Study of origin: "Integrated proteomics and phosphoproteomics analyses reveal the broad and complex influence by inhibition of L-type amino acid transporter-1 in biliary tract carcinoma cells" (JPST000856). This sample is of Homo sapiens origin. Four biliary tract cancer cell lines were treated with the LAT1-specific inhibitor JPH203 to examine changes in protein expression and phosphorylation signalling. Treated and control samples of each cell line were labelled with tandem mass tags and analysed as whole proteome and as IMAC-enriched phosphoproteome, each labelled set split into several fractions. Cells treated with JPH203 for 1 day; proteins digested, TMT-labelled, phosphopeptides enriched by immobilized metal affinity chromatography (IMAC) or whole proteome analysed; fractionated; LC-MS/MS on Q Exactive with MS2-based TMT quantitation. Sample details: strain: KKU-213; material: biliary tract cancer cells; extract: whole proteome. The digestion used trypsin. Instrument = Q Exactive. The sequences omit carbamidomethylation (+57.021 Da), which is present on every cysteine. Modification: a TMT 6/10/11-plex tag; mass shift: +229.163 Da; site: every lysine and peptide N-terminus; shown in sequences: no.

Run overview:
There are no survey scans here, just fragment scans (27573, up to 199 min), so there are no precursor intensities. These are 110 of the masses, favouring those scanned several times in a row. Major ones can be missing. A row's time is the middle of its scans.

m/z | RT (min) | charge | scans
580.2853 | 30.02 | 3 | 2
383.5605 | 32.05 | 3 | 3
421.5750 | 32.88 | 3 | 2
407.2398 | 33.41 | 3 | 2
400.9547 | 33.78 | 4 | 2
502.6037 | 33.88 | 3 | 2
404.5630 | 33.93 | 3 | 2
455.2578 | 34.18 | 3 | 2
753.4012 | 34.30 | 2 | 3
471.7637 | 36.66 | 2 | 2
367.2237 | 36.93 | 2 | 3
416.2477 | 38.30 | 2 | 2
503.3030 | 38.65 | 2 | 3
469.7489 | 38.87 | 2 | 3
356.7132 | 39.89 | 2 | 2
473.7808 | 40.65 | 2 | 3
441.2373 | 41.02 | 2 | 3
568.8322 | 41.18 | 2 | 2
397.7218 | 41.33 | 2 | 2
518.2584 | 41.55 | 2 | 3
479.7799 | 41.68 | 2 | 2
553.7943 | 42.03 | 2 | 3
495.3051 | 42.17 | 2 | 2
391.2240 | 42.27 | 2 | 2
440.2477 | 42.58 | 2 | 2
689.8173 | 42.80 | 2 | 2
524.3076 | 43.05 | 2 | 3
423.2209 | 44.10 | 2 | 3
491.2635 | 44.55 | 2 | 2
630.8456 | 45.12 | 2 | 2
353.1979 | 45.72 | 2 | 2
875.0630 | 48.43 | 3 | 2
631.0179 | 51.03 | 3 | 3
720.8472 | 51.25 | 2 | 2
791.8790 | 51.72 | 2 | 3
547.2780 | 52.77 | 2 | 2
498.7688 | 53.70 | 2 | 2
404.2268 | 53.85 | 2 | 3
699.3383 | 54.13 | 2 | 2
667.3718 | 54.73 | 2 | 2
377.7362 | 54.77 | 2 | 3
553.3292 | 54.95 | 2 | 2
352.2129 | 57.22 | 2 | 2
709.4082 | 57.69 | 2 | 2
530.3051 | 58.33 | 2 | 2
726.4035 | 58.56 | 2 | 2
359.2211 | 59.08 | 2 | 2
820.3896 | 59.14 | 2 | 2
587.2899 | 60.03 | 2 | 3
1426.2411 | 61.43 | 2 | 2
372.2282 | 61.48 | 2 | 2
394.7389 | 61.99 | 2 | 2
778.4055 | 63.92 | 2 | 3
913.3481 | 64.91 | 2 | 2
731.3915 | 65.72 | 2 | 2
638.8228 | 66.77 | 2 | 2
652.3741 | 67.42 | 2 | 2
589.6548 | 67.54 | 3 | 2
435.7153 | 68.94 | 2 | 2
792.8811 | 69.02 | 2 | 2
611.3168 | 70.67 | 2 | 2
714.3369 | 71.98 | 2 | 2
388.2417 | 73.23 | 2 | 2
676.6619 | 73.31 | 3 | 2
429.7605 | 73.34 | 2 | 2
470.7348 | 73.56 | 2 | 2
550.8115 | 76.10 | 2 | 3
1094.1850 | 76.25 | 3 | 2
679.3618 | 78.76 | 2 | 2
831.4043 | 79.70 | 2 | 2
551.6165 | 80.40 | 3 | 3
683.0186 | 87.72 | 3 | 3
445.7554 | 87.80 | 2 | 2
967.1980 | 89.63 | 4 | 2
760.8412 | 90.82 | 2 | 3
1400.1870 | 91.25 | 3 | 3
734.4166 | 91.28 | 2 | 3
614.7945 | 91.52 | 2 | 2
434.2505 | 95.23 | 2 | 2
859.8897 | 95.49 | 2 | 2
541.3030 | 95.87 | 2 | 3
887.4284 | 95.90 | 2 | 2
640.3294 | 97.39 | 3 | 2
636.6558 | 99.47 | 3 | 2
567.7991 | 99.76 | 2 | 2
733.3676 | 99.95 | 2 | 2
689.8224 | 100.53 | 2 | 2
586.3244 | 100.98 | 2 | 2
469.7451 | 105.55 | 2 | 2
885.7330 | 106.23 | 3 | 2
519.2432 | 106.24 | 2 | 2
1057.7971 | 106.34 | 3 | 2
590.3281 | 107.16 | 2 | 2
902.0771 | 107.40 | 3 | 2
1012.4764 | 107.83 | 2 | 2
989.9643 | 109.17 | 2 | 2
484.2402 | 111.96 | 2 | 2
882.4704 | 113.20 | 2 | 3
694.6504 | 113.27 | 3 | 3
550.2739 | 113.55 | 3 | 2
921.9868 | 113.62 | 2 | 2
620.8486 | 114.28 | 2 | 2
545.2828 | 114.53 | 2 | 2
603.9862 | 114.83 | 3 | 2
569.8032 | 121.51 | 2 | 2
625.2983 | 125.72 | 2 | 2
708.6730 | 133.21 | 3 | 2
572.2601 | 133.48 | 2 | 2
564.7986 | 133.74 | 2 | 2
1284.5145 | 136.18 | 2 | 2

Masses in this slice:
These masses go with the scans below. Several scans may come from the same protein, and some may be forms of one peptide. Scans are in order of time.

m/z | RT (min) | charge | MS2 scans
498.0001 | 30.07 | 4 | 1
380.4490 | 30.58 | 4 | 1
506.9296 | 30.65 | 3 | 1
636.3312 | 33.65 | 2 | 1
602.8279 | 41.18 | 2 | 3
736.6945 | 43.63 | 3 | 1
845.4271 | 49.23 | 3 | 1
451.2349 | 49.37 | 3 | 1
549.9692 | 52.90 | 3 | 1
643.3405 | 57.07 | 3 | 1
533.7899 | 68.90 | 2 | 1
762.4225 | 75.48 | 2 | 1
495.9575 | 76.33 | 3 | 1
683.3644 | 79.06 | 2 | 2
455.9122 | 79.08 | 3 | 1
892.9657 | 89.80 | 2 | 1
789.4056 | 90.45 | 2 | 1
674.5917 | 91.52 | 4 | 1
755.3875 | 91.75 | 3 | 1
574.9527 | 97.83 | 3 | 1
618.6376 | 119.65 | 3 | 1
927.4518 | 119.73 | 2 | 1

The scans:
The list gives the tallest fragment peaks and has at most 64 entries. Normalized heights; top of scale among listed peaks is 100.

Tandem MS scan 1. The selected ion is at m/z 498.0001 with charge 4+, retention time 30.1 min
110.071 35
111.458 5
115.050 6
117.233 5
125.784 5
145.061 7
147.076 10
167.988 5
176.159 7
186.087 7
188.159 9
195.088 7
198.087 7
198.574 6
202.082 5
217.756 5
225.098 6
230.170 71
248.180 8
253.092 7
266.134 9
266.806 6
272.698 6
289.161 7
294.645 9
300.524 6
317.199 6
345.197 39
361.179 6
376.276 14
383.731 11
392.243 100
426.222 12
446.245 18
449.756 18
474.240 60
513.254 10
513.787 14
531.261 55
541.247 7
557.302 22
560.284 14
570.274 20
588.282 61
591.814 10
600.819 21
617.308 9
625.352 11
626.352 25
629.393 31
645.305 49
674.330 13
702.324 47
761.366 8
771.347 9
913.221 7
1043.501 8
Suggested sequence: DEGGGGSSSQDHGGRK
Reliability: confident, 99%
Source protein: G patch domain-containing protein 8 (GPATCH8, Q9UKJ3)
Assigned peaks: 110.071 H immonium, 115.050 int. GG, 145.061 int. GS, 195.088 int. HG, 202.082 int. GGS, 225.098 int. DH-CO, 230.170 cleaved tag, 253.092 int. DH, 317.199 a1, 345.197 b1, 376.276 y1, 383.731 y5-NH3(2+), 392.243 y5(2+), 446.245 a2, 449.756 y6(2+), 474.240 b2, 513.254 b3-H2O, 513.787 y7(2+), 531.261 b3, 557.302 y8(2+), 560.284 a4, 570.274 b4-H2O, 588.282 b4, 591.814 y9-H2O(2+), 600.819 y9(2+), 617.308 a5, 629.393 y4-NH3, 645.305 b5, 674.330 a6, 702.324 b6, 771.347 b7-H2O

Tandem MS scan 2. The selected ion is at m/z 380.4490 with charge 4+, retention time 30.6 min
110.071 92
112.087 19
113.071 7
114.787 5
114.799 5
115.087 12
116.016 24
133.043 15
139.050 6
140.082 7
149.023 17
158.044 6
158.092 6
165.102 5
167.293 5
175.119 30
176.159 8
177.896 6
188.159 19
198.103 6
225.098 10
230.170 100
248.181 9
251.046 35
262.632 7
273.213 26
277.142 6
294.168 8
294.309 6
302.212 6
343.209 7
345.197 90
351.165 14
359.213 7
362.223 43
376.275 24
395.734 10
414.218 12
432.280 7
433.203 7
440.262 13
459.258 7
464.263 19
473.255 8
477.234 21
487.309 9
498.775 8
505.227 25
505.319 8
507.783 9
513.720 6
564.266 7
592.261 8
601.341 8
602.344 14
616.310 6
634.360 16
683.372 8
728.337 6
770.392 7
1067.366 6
Suggested sequence: DCSHREEK
Reliability: confident, 99%
Source protein: Ras-responsive element-binding protein 1 (RREB1, Q92766)
Assigned peaks: 110.071 H immonium, 112.087 R-NH3 immonium, 133.043 C(cam) immonium, 230.170 cleaved tag, 345.197 b1, 376.275 y1, 395.734 y4(2+), 464.263 y5(2+), 477.234 a2, 487.309 y2-H2O, 498.775 y6-H2O(2+), 505.227 b2, 505.319 y2, 507.783 y6(2+), 564.266 a3, 592.261 b3, 634.360 y3

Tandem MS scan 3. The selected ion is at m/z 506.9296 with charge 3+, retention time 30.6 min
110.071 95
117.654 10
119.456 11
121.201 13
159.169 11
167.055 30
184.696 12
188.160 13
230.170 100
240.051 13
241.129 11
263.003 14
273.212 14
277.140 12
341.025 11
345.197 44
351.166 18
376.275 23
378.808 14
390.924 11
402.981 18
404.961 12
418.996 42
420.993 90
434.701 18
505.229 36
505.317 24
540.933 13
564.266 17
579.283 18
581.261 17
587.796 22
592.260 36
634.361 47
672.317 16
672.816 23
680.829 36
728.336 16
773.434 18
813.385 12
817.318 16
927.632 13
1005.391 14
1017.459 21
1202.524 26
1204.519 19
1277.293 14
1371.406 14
Same neutral mass as scan 2, at another charge and at about the same time. The peaks in common include that scan's b1, b2, b3, y1, y2 and y3.
Suggested sequence: DCSHREEK
Reliability: confident, 99%
Source protein: Ras-responsive element-binding protein 1 (RREB1, Q92766)
Assigned peaks: 110.071 H immonium, 230.170 cleaved tag, 345.197 b1, 376.275 y1, 434.701 b5-NH3(2+), 505.229 b2, 505.317 y2, 564.266 a3, 579.283 y7-NH3(2+), 587.796 y7(2+), 592.260 b3, 634.361 y3, 773.434 y4-NH3

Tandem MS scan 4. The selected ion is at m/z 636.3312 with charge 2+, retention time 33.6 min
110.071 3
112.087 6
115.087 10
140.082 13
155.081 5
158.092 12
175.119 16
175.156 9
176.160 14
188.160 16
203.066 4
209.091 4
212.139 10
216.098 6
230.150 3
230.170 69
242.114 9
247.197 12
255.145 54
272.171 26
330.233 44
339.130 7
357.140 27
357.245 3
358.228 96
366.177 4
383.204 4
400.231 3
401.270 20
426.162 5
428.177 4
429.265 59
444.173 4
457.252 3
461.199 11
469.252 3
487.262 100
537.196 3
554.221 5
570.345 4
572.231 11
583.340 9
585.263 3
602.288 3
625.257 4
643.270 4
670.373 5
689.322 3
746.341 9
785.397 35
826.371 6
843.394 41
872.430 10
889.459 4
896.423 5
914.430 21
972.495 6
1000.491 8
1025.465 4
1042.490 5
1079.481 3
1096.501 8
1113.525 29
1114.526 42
Suggested sequence: QAPGSDSQPR
Reliability: confident, 99%
Source protein: Sphingomyelin phosphodiesterase 4 (SMPD4, Q9NXE4)
Assigned peaks: 112.087 R-NH3 immonium, 155.081 int. PG, 158.092 y1-NH3, 175.119 y1, 203.066 int. SD, 216.098 int. SQ, 230.170 cleaved tag, 242.114 int. PGS, 255.145 y2-NH3, 272.171 y2, 330.233 a1, 357.140 int. PGSD, 358.228 b1, 383.204 y3-NH3, 400.231 y3, 401.270 a2, 428.177 int. DSQP, 429.265 b2, 444.173 int. PGSDS, 469.252 y4-H2O, 487.262 y4, 572.231 int. PGSDSQ, 583.340 b4, 585.263 y5-NH3, 602.288 y5, 670.373 b5, 689.322 y6, 746.341 y7, 785.397 b6, 826.371 y8-NH3, 843.394 y8, 872.430 b7, 896.423 y9-H2O, 914.430 y9, 972.495 a8, 1000.491 b8

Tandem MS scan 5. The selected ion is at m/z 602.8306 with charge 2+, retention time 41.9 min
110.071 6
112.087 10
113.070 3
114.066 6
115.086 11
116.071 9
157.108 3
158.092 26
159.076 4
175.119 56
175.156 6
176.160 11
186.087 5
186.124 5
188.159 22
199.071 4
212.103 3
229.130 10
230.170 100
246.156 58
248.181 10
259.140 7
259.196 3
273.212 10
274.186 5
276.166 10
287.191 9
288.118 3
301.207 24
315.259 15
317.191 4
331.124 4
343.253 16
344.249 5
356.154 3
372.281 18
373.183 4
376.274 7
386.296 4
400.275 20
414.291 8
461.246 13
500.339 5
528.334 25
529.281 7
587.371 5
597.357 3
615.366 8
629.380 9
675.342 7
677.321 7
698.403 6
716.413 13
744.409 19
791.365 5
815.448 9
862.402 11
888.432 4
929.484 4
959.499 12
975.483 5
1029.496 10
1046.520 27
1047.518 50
Suggested sequence: LANSEANTR
Reliability: probable, 95%
Source protein: Pleckstrin homology domain-containing family F member 2 (PLEKHF2, Q9H8W4)
Assigned peaks: 112.087 R-NH3 immonium, 157.108 y1-H2O, 158.092 y1-NH3, 175.119 y1, 230.170 cleaved tag, 259.140 y2-NH3, 276.166 y2, 288.118 int. SEA, 315.259 a1, 331.124 int. NSE, 343.253 b1, 373.183 y3-NH3, 386.296 a2, 414.291 b2, 461.246 y4, 500.339 a3, 528.334 b3, 587.371 a4, 597.357 b4-H2O, 615.366 b4, 677.321 y6, 716.413 a5, 744.409 b5, 791.365 y7, 815.448 b6, 862.402 y8, 929.484 b7

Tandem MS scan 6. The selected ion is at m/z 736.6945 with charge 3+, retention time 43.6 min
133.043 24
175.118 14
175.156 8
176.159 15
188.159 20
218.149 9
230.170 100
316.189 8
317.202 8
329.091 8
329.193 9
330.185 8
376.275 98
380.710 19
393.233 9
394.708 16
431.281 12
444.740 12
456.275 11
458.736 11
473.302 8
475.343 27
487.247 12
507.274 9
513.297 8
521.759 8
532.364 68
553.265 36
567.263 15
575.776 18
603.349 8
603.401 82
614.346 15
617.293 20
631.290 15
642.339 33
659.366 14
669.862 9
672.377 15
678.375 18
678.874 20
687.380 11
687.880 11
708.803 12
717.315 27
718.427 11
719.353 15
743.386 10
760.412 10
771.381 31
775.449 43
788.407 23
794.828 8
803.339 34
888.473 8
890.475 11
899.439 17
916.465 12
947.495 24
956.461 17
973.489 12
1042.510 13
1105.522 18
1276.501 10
Suggested sequence: SRGEEQGCQGDGDAGVK
Reliability: confident, 99%
Source protein: Ras and Rab interactor 1 (RIN1, Q13671)
Assigned peaks: 133.043 C(cam) immonium, 230.170 cleaved tag, 317.202 b1, 330.185 b4(2+), 376.275 y1, 394.708 b5(2+), 456.275 b2-NH3, 458.736 b6(2+), 473.302 b2, 475.343 y2, 487.247 b7(2+), 513.297 b3-NH3, 532.364 y3, 567.263 b8(2+), 603.401 y4, 631.290 b9(2+), 642.339 b4-NH3, 659.366 b4, 708.803 b11-NH3(2+), 717.315 b11(2+), 718.427 y5, 760.412 a5, 771.381 b5-NH3, 775.449 y6, 788.407 b5, 794.828 b13-NH3(2+), 803.339 b13(2+), 888.473 a6, 890.475 y7, 899.439 b6-NH3, 916.465 b6, 947.495 y8, 956.461 b7-NH3, 973.489 b7

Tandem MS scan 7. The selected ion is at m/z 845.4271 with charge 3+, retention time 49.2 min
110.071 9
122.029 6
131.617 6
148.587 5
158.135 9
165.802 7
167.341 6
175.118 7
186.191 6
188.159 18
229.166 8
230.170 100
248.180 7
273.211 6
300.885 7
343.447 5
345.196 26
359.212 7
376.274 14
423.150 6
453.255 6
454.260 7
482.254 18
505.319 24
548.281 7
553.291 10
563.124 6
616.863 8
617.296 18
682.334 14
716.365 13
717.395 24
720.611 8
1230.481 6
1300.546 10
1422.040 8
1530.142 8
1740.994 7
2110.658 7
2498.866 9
Suggested sequence: DHAEEGTSEDGTKPDEK picked at isotope +2
Reliability: confident, 99%
Source protein: G patch domain-containing protein 8 (GPATCH8, Q9UKJ3)
Assigned peaks: 110.071 H immonium, 230.170 cleaved tag, 345.196 b1, 376.274 y1, 454.260 a2, 482.254 b2, 505.319 y2, 553.291 b3, 616.863 y7(2+), 682.334 b4, 717.395 y4, 1300.546 b10

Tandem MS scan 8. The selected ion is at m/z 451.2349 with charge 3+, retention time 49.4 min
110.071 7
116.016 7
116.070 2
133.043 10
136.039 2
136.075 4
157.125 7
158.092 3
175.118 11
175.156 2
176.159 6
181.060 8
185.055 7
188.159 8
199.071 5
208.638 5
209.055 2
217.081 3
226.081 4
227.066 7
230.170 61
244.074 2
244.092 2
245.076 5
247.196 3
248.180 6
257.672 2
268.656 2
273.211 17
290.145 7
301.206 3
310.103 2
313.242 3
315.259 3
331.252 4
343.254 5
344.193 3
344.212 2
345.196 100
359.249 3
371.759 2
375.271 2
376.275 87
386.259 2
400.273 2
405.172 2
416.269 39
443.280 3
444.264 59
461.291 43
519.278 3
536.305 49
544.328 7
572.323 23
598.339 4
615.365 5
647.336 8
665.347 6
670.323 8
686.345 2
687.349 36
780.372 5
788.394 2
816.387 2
Suggested sequence: DVQDECK
Reliability: confident, 99%
Source protein: Oxaloacetate tautomerase FAHD1, mitochondrial (FAHD1, Q6P587)
Assigned peaks: 133.043 C(cam) immonium, 217.081 int. DE-CO, 227.066 int. DE-H2O, 230.170 cleaved tag, 244.092 int. QD, 245.076 int. DE, 268.656 y2(2+), 345.196 b1, 359.249 y1-NH3, 376.275 y1, 416.269 a2, 444.264 b2, 519.278 y2-NH3, 536.305 y2, 544.328 a3, 572.323 b3, 647.336 y3-H2O, 665.347 y3, 670.323 b4-NH3, 687.349 b4, 780.372 y4, 788.394 a5, 816.387 b5

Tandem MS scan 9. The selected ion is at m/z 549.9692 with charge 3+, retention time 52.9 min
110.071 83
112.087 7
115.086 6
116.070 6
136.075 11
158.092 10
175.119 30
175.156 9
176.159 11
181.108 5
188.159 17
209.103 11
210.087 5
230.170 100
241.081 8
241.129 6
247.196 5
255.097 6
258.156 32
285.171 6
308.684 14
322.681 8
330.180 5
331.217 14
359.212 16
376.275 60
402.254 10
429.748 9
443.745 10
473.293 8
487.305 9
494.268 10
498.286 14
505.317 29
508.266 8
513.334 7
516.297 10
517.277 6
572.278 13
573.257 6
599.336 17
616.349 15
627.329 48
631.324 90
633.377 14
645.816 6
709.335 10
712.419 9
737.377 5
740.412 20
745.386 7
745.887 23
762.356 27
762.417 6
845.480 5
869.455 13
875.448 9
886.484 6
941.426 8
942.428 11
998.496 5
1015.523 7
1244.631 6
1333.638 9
Suggested sequence: ERELEEQEK
Reliability: confident, 99%
Source protein: Ubiquitin carboxyl-terminal hydrolase 47 (USP47, Q96K76)
Assigned peaks: 112.087 R-NH3 immonium, 230.170 cleaved tag, 322.681 b3(2+), 331.217 a1, 359.212 b1, 376.275 y1, 443.745 b5(2+), 487.305 y2-H2O, 494.268 y6-NH3(2+), 498.286 b2-NH3, 505.317 y2, 508.266 b6(2+), 616.349 y3-NH3, 627.329 b3-NH3, 633.377 y3, 740.412 b4-NH3, 745.386 y4-NH3, 762.417 y4, 869.455 b5-NH3, 886.484 b5, 998.496 b6-NH3, 1015.523 b6

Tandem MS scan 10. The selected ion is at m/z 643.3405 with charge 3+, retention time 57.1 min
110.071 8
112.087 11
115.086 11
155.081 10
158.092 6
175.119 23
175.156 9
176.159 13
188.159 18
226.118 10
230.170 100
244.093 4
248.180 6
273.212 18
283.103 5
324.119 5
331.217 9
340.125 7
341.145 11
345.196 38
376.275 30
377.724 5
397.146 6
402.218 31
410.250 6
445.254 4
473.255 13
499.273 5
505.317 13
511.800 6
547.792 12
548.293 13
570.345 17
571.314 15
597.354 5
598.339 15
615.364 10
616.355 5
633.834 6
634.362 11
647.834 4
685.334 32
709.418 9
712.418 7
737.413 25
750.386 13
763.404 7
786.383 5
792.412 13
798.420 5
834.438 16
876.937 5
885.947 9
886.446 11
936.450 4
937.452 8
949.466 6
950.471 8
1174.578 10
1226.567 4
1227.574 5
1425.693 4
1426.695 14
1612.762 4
Suggested sequence: DGPVRPQN[Deamidated]AEEEK
Reliability: confident, 99%
Source protein: Zinc transporter SLC39A7 (SLC39A7, Q92504)
Assigned peaks: 112.087 R-NH3 immonium, 230.170 cleaved tag, 341.145 int. PQN[Deamidated], 345.196 b1, 376.275 y1, 377.724 b5(2+), 402.218 b2, 410.250 int. GPVR, 499.273 b3, 505.317 y2, 547.792 b8(2+), 548.293 b8(2+)+i, 570.345 a4, 598.339 b4, 616.355 y3-H2O, 634.362 y3, 647.834 b10(2+), 737.413 b5-NH3, 763.404 y4, 792.412 y12(2+), 834.438 y5, 949.466 y6, 1174.578 y8

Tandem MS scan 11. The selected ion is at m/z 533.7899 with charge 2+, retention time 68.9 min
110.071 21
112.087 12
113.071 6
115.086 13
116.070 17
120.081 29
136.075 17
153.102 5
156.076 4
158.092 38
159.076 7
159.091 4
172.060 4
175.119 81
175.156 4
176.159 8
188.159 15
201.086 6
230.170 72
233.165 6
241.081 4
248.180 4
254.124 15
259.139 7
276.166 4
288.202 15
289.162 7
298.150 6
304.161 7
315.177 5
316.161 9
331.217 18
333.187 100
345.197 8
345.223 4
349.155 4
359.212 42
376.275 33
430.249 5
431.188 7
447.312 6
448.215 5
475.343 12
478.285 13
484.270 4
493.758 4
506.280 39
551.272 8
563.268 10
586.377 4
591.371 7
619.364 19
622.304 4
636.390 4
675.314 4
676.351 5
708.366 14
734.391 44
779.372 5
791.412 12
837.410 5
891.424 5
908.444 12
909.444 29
Suggested sequence: EFLDGTR
Reliability: confident, 99%
Source protein: Protein PML (PML, P29590)
Assigned peaks: 112.087 R-NH3 immonium, 120.081 F immonium, 158.092 y1-NH3, 159.076 int. GT, 175.119 y1, 230.170 cleaved tag, 259.139 y2-NH3, 276.166 y2, 315.177 y3-H2O, 316.161 y3-NH3, 331.217 a1, 333.187 y3, 359.212 b1, 431.188 y4-NH3, 448.215 y4, 478.285 a2, 506.280 b2, 591.371 a3, 619.364 b3, 708.366 y6, 734.391 b4, 791.412 b5

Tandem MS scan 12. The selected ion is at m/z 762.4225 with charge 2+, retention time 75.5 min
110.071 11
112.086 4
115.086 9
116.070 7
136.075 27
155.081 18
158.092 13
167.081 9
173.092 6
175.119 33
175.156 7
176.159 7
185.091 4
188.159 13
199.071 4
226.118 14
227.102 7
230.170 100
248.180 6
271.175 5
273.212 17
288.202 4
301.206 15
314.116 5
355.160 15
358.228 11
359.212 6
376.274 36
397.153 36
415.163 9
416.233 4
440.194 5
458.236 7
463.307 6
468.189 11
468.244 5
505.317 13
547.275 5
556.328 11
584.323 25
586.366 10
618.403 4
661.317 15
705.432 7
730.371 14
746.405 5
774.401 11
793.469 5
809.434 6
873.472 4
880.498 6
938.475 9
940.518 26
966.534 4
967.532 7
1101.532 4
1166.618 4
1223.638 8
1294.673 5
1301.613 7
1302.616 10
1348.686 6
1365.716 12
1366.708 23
Suggested sequence: AGPEPQELQGIR
Reliability: confident, 99%
Source protein: Ras and Rab interactor 1 (RIN1, Q13671)
Assigned peaks: 112.086 R-NH3 immonium, 158.092 y1-NH3, 175.119 y1, 230.170 cleaved tag, 271.175 y2-NH3, 273.212 a1, 288.202 y2, 301.206 b1, 355.160 int. EPQ, 358.228 b2, 468.244 int. PQEL, 556.328 a4, 584.323 b4, 586.366 y5, 809.434 b6, 938.475 b7, 940.518 y8, 1166.618 y10, 1223.638 y11

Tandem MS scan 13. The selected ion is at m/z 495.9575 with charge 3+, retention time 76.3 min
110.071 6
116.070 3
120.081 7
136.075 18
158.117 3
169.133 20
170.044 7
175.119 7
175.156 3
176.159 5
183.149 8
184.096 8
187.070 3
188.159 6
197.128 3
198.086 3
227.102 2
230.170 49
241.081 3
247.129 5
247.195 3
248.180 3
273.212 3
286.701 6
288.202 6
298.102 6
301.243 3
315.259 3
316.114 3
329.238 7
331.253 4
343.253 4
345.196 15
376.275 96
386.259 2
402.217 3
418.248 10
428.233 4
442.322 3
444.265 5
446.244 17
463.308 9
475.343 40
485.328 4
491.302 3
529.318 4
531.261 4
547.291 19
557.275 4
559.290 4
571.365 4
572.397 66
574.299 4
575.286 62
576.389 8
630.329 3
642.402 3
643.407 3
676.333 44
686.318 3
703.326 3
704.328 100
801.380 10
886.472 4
Suggested sequence: DTEEPLPVK
Reliability: confident, 99%
Source protein: Protein SON (SON, P18583)
Assigned peaks: 169.133 int. PV-CO, 197.128 int. PV, 227.102 int. EP, 230.170 cleaved tag, 286.701 y3(2+), 345.196 b1, 376.275 y1, 418.248 a2, 428.233 b2-H2O, 446.244 b2, 475.343 y2, 547.291 a3, 557.275 b3-H2O, 572.397 y3, 575.286 b3, 676.333 a4, 686.318 b4-H2O, 704.328 b4, 801.380 b5

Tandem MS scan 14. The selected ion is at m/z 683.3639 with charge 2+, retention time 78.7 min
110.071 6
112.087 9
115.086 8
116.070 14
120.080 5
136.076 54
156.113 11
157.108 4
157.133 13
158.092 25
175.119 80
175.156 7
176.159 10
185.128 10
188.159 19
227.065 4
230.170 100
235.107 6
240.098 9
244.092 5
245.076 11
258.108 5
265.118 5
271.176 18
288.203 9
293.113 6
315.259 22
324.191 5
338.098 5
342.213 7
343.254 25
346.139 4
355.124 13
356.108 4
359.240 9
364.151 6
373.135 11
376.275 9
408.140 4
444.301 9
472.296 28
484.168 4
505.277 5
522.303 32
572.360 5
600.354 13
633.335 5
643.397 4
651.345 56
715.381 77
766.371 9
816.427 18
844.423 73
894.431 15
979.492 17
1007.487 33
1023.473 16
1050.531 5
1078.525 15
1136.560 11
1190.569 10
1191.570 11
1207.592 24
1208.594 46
Suggested sequence: LEQDEYALR
Reliability: confident, 99%
Source protein: Trifunctional enzyme subunit beta, mitochondrial (HADHB, P55084)
Assigned peaks: 112.087 R-NH3 immonium, 136.076 Y immonium, 157.108 y1-H2O, 157.133 int. AL-CO, 158.092 y1-NH3, 175.119 y1, 185.128 int. AL, 227.065 int. DE-H2O, 230.170 cleaved tag, 235.107 int. YA, 240.098 int. EQ-H2O, 244.092 int. QD, 245.076 int. DE, 258.108 int. EQ, 265.118 int. EY-CO, 271.176 y2-NH3, 288.203 y2, 293.113 int. EY, 315.259 a1, 342.213 y3-NH3, 343.254 b1, 346.139 int. EYA-H2O, 355.124 int. EQD-H2O, 359.240 y3, 364.151 int. EYA, 373.135 int. EQD, 408.140 int. DEY, 444.301 a2, 472.296 b2, 505.277 y4-NH3, 522.303 y4, 572.360 a3, 600.354 b3, 633.335 y5-H2O, 651.345 y5, 715.381 b4, 766.371 y6, 816.427 a5, 844.423 b5, 894.431 y7, 979.492 a6, 1007.487 b6, 1023.473 y8, 1050.531 a7, 1078.525 b7

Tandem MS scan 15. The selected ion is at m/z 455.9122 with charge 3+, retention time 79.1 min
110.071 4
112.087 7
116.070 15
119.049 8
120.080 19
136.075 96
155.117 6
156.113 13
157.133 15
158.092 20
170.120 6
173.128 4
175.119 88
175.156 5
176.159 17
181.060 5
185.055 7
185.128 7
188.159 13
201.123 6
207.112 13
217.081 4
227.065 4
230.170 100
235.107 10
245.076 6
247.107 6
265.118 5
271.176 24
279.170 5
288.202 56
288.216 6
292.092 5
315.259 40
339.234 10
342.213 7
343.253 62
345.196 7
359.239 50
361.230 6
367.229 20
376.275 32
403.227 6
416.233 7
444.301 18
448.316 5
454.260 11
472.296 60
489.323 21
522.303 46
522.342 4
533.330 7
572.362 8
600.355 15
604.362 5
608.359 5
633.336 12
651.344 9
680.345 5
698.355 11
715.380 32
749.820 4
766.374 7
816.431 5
Same neutral mass as scan 14, in a different charge state and at about the same time. Shared peaks include scan 14's b3, b4, y1, y2, y3, y4, y5 and y6.
Suggested sequence: LEQDEYALR
Reliability: confident, 99%
Source protein: Trifunctional enzyme subunit beta, mitochondrial (HADHB, P55084)
Assigned peaks: 112.087 R-NH3 immonium, 136.075 Y immonium, 157.133 int. AL-CO, 158.092 y1-NH3, 175.119 y1, 185.128 int. AL, 207.112 int. YA-CO, 217.081 int. DE-CO, 227.065 int. DE-H2O, 230.170 cleaved tag, 235.107 int. YA, 245.076 int. DE, 271.176 y2-NH3, 288.202 y2, 315.259 a1, 342.213 y3-NH3, 343.253 b1, 359.239 y3, 444.301 a2, 472.296 b2, 522.303 y4, 572.362 a3, 600.355 b3, 633.336 y5-H2O, 651.344 y5, 698.355 b4-NH3, 715.380 b4, 766.374 y6

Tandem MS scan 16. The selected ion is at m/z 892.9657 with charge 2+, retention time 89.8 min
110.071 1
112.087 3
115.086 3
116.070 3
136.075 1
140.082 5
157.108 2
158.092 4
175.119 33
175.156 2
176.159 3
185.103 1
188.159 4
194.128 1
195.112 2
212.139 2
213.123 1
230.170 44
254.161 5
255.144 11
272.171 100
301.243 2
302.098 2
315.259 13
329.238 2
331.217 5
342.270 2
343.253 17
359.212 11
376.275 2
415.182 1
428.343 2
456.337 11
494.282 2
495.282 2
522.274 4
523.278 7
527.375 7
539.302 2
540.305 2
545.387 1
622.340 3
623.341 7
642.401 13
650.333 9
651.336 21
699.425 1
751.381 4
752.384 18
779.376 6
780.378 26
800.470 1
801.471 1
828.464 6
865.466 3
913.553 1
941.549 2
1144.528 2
Suggested sequence: ILAN[Deamidated]GEIVQDDDPR
Reliability: confident, 99%
Source protein: Protein FAM241B (FAM241B, Q96D05)
Assigned peaks: 112.087 R-NH3 immonium, 157.108 y1-H2O, 158.092 y1-NH3, 175.119 y1, 230.170 cleaved tag, 254.161 y2-H2O, 255.144 y2-NH3, 272.171 y2, 302.098 int. N[Deamidated]GE, 315.259 a1, 343.253 b1, 415.182 int. N[Deamidated]GEI, 428.343 a2, 456.337 b2, 527.375 b3, 642.401 b4, 699.425 b5, 800.470 a6, 801.471 a6+i, 828.464 b6, 913.553 a7, 941.549 b7

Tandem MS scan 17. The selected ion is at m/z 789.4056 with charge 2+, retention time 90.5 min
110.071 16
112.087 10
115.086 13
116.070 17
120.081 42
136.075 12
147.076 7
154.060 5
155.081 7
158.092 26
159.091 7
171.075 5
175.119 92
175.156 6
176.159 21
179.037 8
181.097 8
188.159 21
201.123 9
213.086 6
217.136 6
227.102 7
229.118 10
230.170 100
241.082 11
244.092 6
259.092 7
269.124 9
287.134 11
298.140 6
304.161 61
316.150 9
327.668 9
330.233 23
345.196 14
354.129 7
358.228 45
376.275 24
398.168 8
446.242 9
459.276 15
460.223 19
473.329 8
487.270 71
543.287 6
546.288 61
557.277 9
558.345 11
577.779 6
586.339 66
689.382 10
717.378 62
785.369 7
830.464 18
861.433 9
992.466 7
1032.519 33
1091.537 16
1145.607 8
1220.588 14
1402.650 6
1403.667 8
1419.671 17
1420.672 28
Suggested sequence: QEVMISDLEER
Reliability: confident, 99%
Source protein: Myosin-10 (MYH10, P35580)
Assigned peaks: 112.087 R-NH3 immonium, 158.092 y1-NH3, 175.119 y1, 201.123 int. IS, 229.118 int. EV, 230.170 cleaved tag, 241.082 int. EE-H2O, 259.092 int. EE, 287.134 y2-NH3, 298.140 int. ISD-H2O, 304.161 y2, 316.150 int. ISD, 330.233 a1, 358.228 b1, 459.276 a2, 487.270 b2, 546.288 y4, 558.345 a3, 586.339 b3, 689.382 a4, 717.378 b4, 830.464 b5, 861.433 y7, 992.466 y8, 1032.519 b7, 1091.537 y9, 1145.607 b8, 1220.588 y10

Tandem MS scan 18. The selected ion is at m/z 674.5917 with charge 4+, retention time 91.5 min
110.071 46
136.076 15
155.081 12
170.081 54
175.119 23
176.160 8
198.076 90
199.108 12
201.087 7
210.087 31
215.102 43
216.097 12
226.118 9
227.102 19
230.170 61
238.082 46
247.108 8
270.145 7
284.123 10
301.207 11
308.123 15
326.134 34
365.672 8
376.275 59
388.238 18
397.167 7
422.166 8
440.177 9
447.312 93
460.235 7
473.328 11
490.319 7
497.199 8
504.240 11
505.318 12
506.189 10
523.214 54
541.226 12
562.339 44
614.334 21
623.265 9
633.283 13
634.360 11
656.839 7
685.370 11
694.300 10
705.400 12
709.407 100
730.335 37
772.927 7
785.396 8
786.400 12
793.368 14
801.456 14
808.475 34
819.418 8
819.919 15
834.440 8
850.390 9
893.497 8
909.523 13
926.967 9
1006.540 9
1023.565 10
Suggested sequence: ASPEAASTPRDPIDVDLPEEAER picked at isotope +1
Reliability: probable, 90%
Source protein: Protein PML (PML, P29590)
Assigned peaks: 175.119 y1, 230.170 cleaved tag, 301.207 b1, 365.672 y6(2+), 388.238 b2, 504.240 y4, 614.334 b4, 633.283 y5, 656.839 b11(2+), 685.370 b5, 730.335 y6, 819.418 b14(2+), 819.919 b14(2+)+i

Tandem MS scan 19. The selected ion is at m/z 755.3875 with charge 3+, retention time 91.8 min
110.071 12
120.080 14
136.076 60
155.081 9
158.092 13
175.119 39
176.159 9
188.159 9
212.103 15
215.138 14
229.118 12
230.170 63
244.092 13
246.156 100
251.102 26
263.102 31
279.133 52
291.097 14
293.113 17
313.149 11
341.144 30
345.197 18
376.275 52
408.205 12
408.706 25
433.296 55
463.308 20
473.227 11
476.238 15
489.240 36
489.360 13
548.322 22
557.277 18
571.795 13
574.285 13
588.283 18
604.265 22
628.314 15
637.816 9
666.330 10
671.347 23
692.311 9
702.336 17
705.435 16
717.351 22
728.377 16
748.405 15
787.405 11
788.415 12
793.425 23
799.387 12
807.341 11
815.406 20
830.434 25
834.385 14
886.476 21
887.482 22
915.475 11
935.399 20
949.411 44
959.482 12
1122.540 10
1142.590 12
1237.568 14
Suggested sequence: EERGDEVMVELAEN[Deamidated]GK
Reliability: confident, 99%
Source protein: Myosin-10 (MYH10, P35580)
Assigned peaks: 230.170 cleaved tag, 376.275 y1, 408.706 b5(2+), 433.296 y2, 473.227 b6(2+), 548.322 y3, 588.283 b8(2+), 637.816 b9(2+), 702.336 b10(2+), 748.405 y5

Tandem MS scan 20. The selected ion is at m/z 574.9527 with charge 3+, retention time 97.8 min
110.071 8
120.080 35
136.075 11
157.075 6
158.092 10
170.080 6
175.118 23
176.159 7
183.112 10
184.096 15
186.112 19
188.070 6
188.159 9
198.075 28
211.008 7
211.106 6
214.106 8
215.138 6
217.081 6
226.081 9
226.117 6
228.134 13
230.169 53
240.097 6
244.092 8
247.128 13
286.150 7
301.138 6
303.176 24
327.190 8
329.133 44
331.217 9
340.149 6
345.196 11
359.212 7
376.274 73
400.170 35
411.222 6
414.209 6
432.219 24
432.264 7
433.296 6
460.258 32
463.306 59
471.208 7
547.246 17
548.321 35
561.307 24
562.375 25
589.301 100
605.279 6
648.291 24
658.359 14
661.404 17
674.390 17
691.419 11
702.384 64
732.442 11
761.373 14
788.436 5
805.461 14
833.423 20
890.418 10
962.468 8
Suggested sequence: TEELMELTDEQR
Reliability: confident, 99%
Source protein: Ubiquitin carboxyl-terminal hydrolase 47 (USP47, Q96K76)
Assigned peaks: 158.092 y1-NH3, 175.118 y1, 230.169 cleaved tag, 286.150 y2-NH3, 303.176 y2, 331.217 b1, 414.209 y3-H2O, 432.219 y3, 432.264 a2, 460.258 b2, 547.246 y4, 561.307 a3, 589.301 b3, 648.291 y5, 674.390 a4, 702.384 b4, 761.373 y6, 833.423 b5, 890.418 y7, 962.468 b6

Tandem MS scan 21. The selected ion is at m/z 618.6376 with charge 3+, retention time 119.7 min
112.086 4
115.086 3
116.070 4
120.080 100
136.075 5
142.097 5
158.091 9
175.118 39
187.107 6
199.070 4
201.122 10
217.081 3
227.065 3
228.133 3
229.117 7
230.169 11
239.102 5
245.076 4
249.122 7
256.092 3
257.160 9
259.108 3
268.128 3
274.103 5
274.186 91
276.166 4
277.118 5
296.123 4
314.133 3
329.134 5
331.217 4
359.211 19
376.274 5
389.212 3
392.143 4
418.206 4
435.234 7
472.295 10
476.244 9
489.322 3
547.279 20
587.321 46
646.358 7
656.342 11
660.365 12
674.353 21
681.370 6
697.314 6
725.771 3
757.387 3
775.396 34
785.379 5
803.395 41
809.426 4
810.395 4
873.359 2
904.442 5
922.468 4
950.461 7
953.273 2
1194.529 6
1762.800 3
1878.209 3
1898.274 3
Suggested sequence: ELDSEFEDLASDVR
Reliability: confident, 99%
Source protein: PDZ domain-containing protein 8 (PDZD8, Q8NEN9)
Assigned peaks: 112.086 R-NH3 immonium, 120.080 F immonium, 158.091 y1-NH3, 175.118 y1, 199.070 int. SE-H2O, 201.122 int. LD-CO, 217.081 int. SE, 227.065 int. ED-H2O, 229.117 int. LD, 230.169 cleaved tag, 245.076 int. ED, 249.122 int. EF-CO, 256.092 int. ASD-H2O, 257.160 y2-NH3, 259.108 int. EF-H2O, 274.103 int. ASD, 274.186 y2, 277.118 int. EF, 331.217 a1, 359.211 b1, 389.212 y3, 392.143 int. FED, 472.295 b2, 476.244 y4, 547.279 y5, 587.321 b3, 646.358 a4, 656.342 b4-H2O, 660.365 y6, 674.353 b4, 757.387 y7-H2O, 775.396 y7, 785.379 b5-H2O, 803.395 b5, 922.468 a6, 950.461 b6, 1194.529 b8

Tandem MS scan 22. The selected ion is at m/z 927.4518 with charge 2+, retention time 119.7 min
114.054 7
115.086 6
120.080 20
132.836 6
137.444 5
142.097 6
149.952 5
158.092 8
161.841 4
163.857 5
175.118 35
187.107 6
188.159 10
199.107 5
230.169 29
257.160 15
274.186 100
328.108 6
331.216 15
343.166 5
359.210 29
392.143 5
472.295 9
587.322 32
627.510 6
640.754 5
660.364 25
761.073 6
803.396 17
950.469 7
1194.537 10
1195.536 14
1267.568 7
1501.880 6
The same neutral mass as scan 21, at another charge and at about the same time. The peaks in common include that scan's b2, b3, b5, b6, b8, y1, y2 and y6.
Suggested sequence: ELDSEFEDLASDVR
Reliability: confident, 99%
Source protein: PDZ domain-containing protein 8 (PDZD8, Q8NEN9)
Assigned peaks: 120.080 F immonium, 158.092 y1-NH3, 175.118 y1, 230.169 cleaved tag, 257.160 y2-NH3, 274.186 y2, 331.216 a1, 359.210 b1, 392.143 int. FED, 472.295 b2, 587.322 b3, 660.364 y6, 803.396 b5, 950.469 b6, 1194.537 b8, 1195.536 b8+i, 1267.568 y11

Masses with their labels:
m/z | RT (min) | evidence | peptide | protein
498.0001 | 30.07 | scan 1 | DEGGGGSSSQDHGGRK | GPATCH8
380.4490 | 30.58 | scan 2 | DCSHREEK | RREB1
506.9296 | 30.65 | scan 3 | DCSHREEK | RREB1
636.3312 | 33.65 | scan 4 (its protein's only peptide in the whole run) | QAPGSDSQPR | SMPD4 (rests on one peptide)
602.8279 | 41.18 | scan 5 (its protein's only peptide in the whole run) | LANSEANTR | PLEKHF2 (rests on one peptide)
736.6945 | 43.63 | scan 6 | SRGEEQGCQGDGDAGVK | RIN1
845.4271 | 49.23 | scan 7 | DHAEEGTSEDGTKPDEK picked at isotope +2 | GPATCH8
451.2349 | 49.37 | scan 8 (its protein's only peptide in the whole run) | DVQDECK | FAHD1 (rests on one peptide)
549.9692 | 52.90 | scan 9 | ERELEEQEK | USP47
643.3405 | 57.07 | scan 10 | DGPVRPQN[Deamidated]AEEEK | SLC39A7
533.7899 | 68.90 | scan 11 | EFLDGTR | PML
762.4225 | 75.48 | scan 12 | AGPEPQELQGIR | RIN1
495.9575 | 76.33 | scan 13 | DTEEPLPVK | SON
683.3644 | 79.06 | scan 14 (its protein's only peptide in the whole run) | LEQDEYALR | HADHB (rests on one peptide)
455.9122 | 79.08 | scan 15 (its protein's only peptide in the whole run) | LEQDEYALR | HADHB (rests on one peptide)
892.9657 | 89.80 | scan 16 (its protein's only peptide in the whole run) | ILAN[Deamidated]GEIVQDDDPR | FAM241B (rests on one peptide)
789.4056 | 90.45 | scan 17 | QEVMISDLEER | MYH10
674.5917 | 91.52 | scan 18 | ASPEAASTPRDPIDVDLPEEAER picked at isotope +1 | PML
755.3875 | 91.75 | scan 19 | EERGDEVMVELAEN[Deamidated]GK | MYH10
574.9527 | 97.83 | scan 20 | TEELMELTDEQR | USP47
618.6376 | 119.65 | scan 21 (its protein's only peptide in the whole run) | ELDSEFEDLASDVR | PDZD8 (rests on one peptide)
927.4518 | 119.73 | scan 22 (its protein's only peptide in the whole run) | ELDSEFEDLASDVR | PDZD8 (rests on one peptide)

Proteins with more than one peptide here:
- Scans 1 and 7: 2 peptides of G patch domain-containing protein 8 (GPATCH8, Q9UKJ3). These scans cover residues 321-337 and 770-785 of its 1502 residues.
- Scans 6 and 12: 2 peptides of Ras and Rab interactor 1 (RIN1, Q13671). These scans cover residues 392-403 and 726-742 of its 783 residues.
- Scans 9 and 20: 2 peptides of Ubiquitin carboxyl-terminal hydrolase 47 (USP47, Q96K76). These scans cover residues 589-597 and 1321-1332 of its 1375 residues.
- Scans 11 and 18: 2 peptides of Protein PML (PML, P29590). These scans cover residues 176-182 and 402-424 of its 882 residues.
- Scans 17 and 19: 2 peptides of Myosin-10 (MYH10, P35580). These scans cover residues 52-67 and 1032-1042 of its 1976 residues.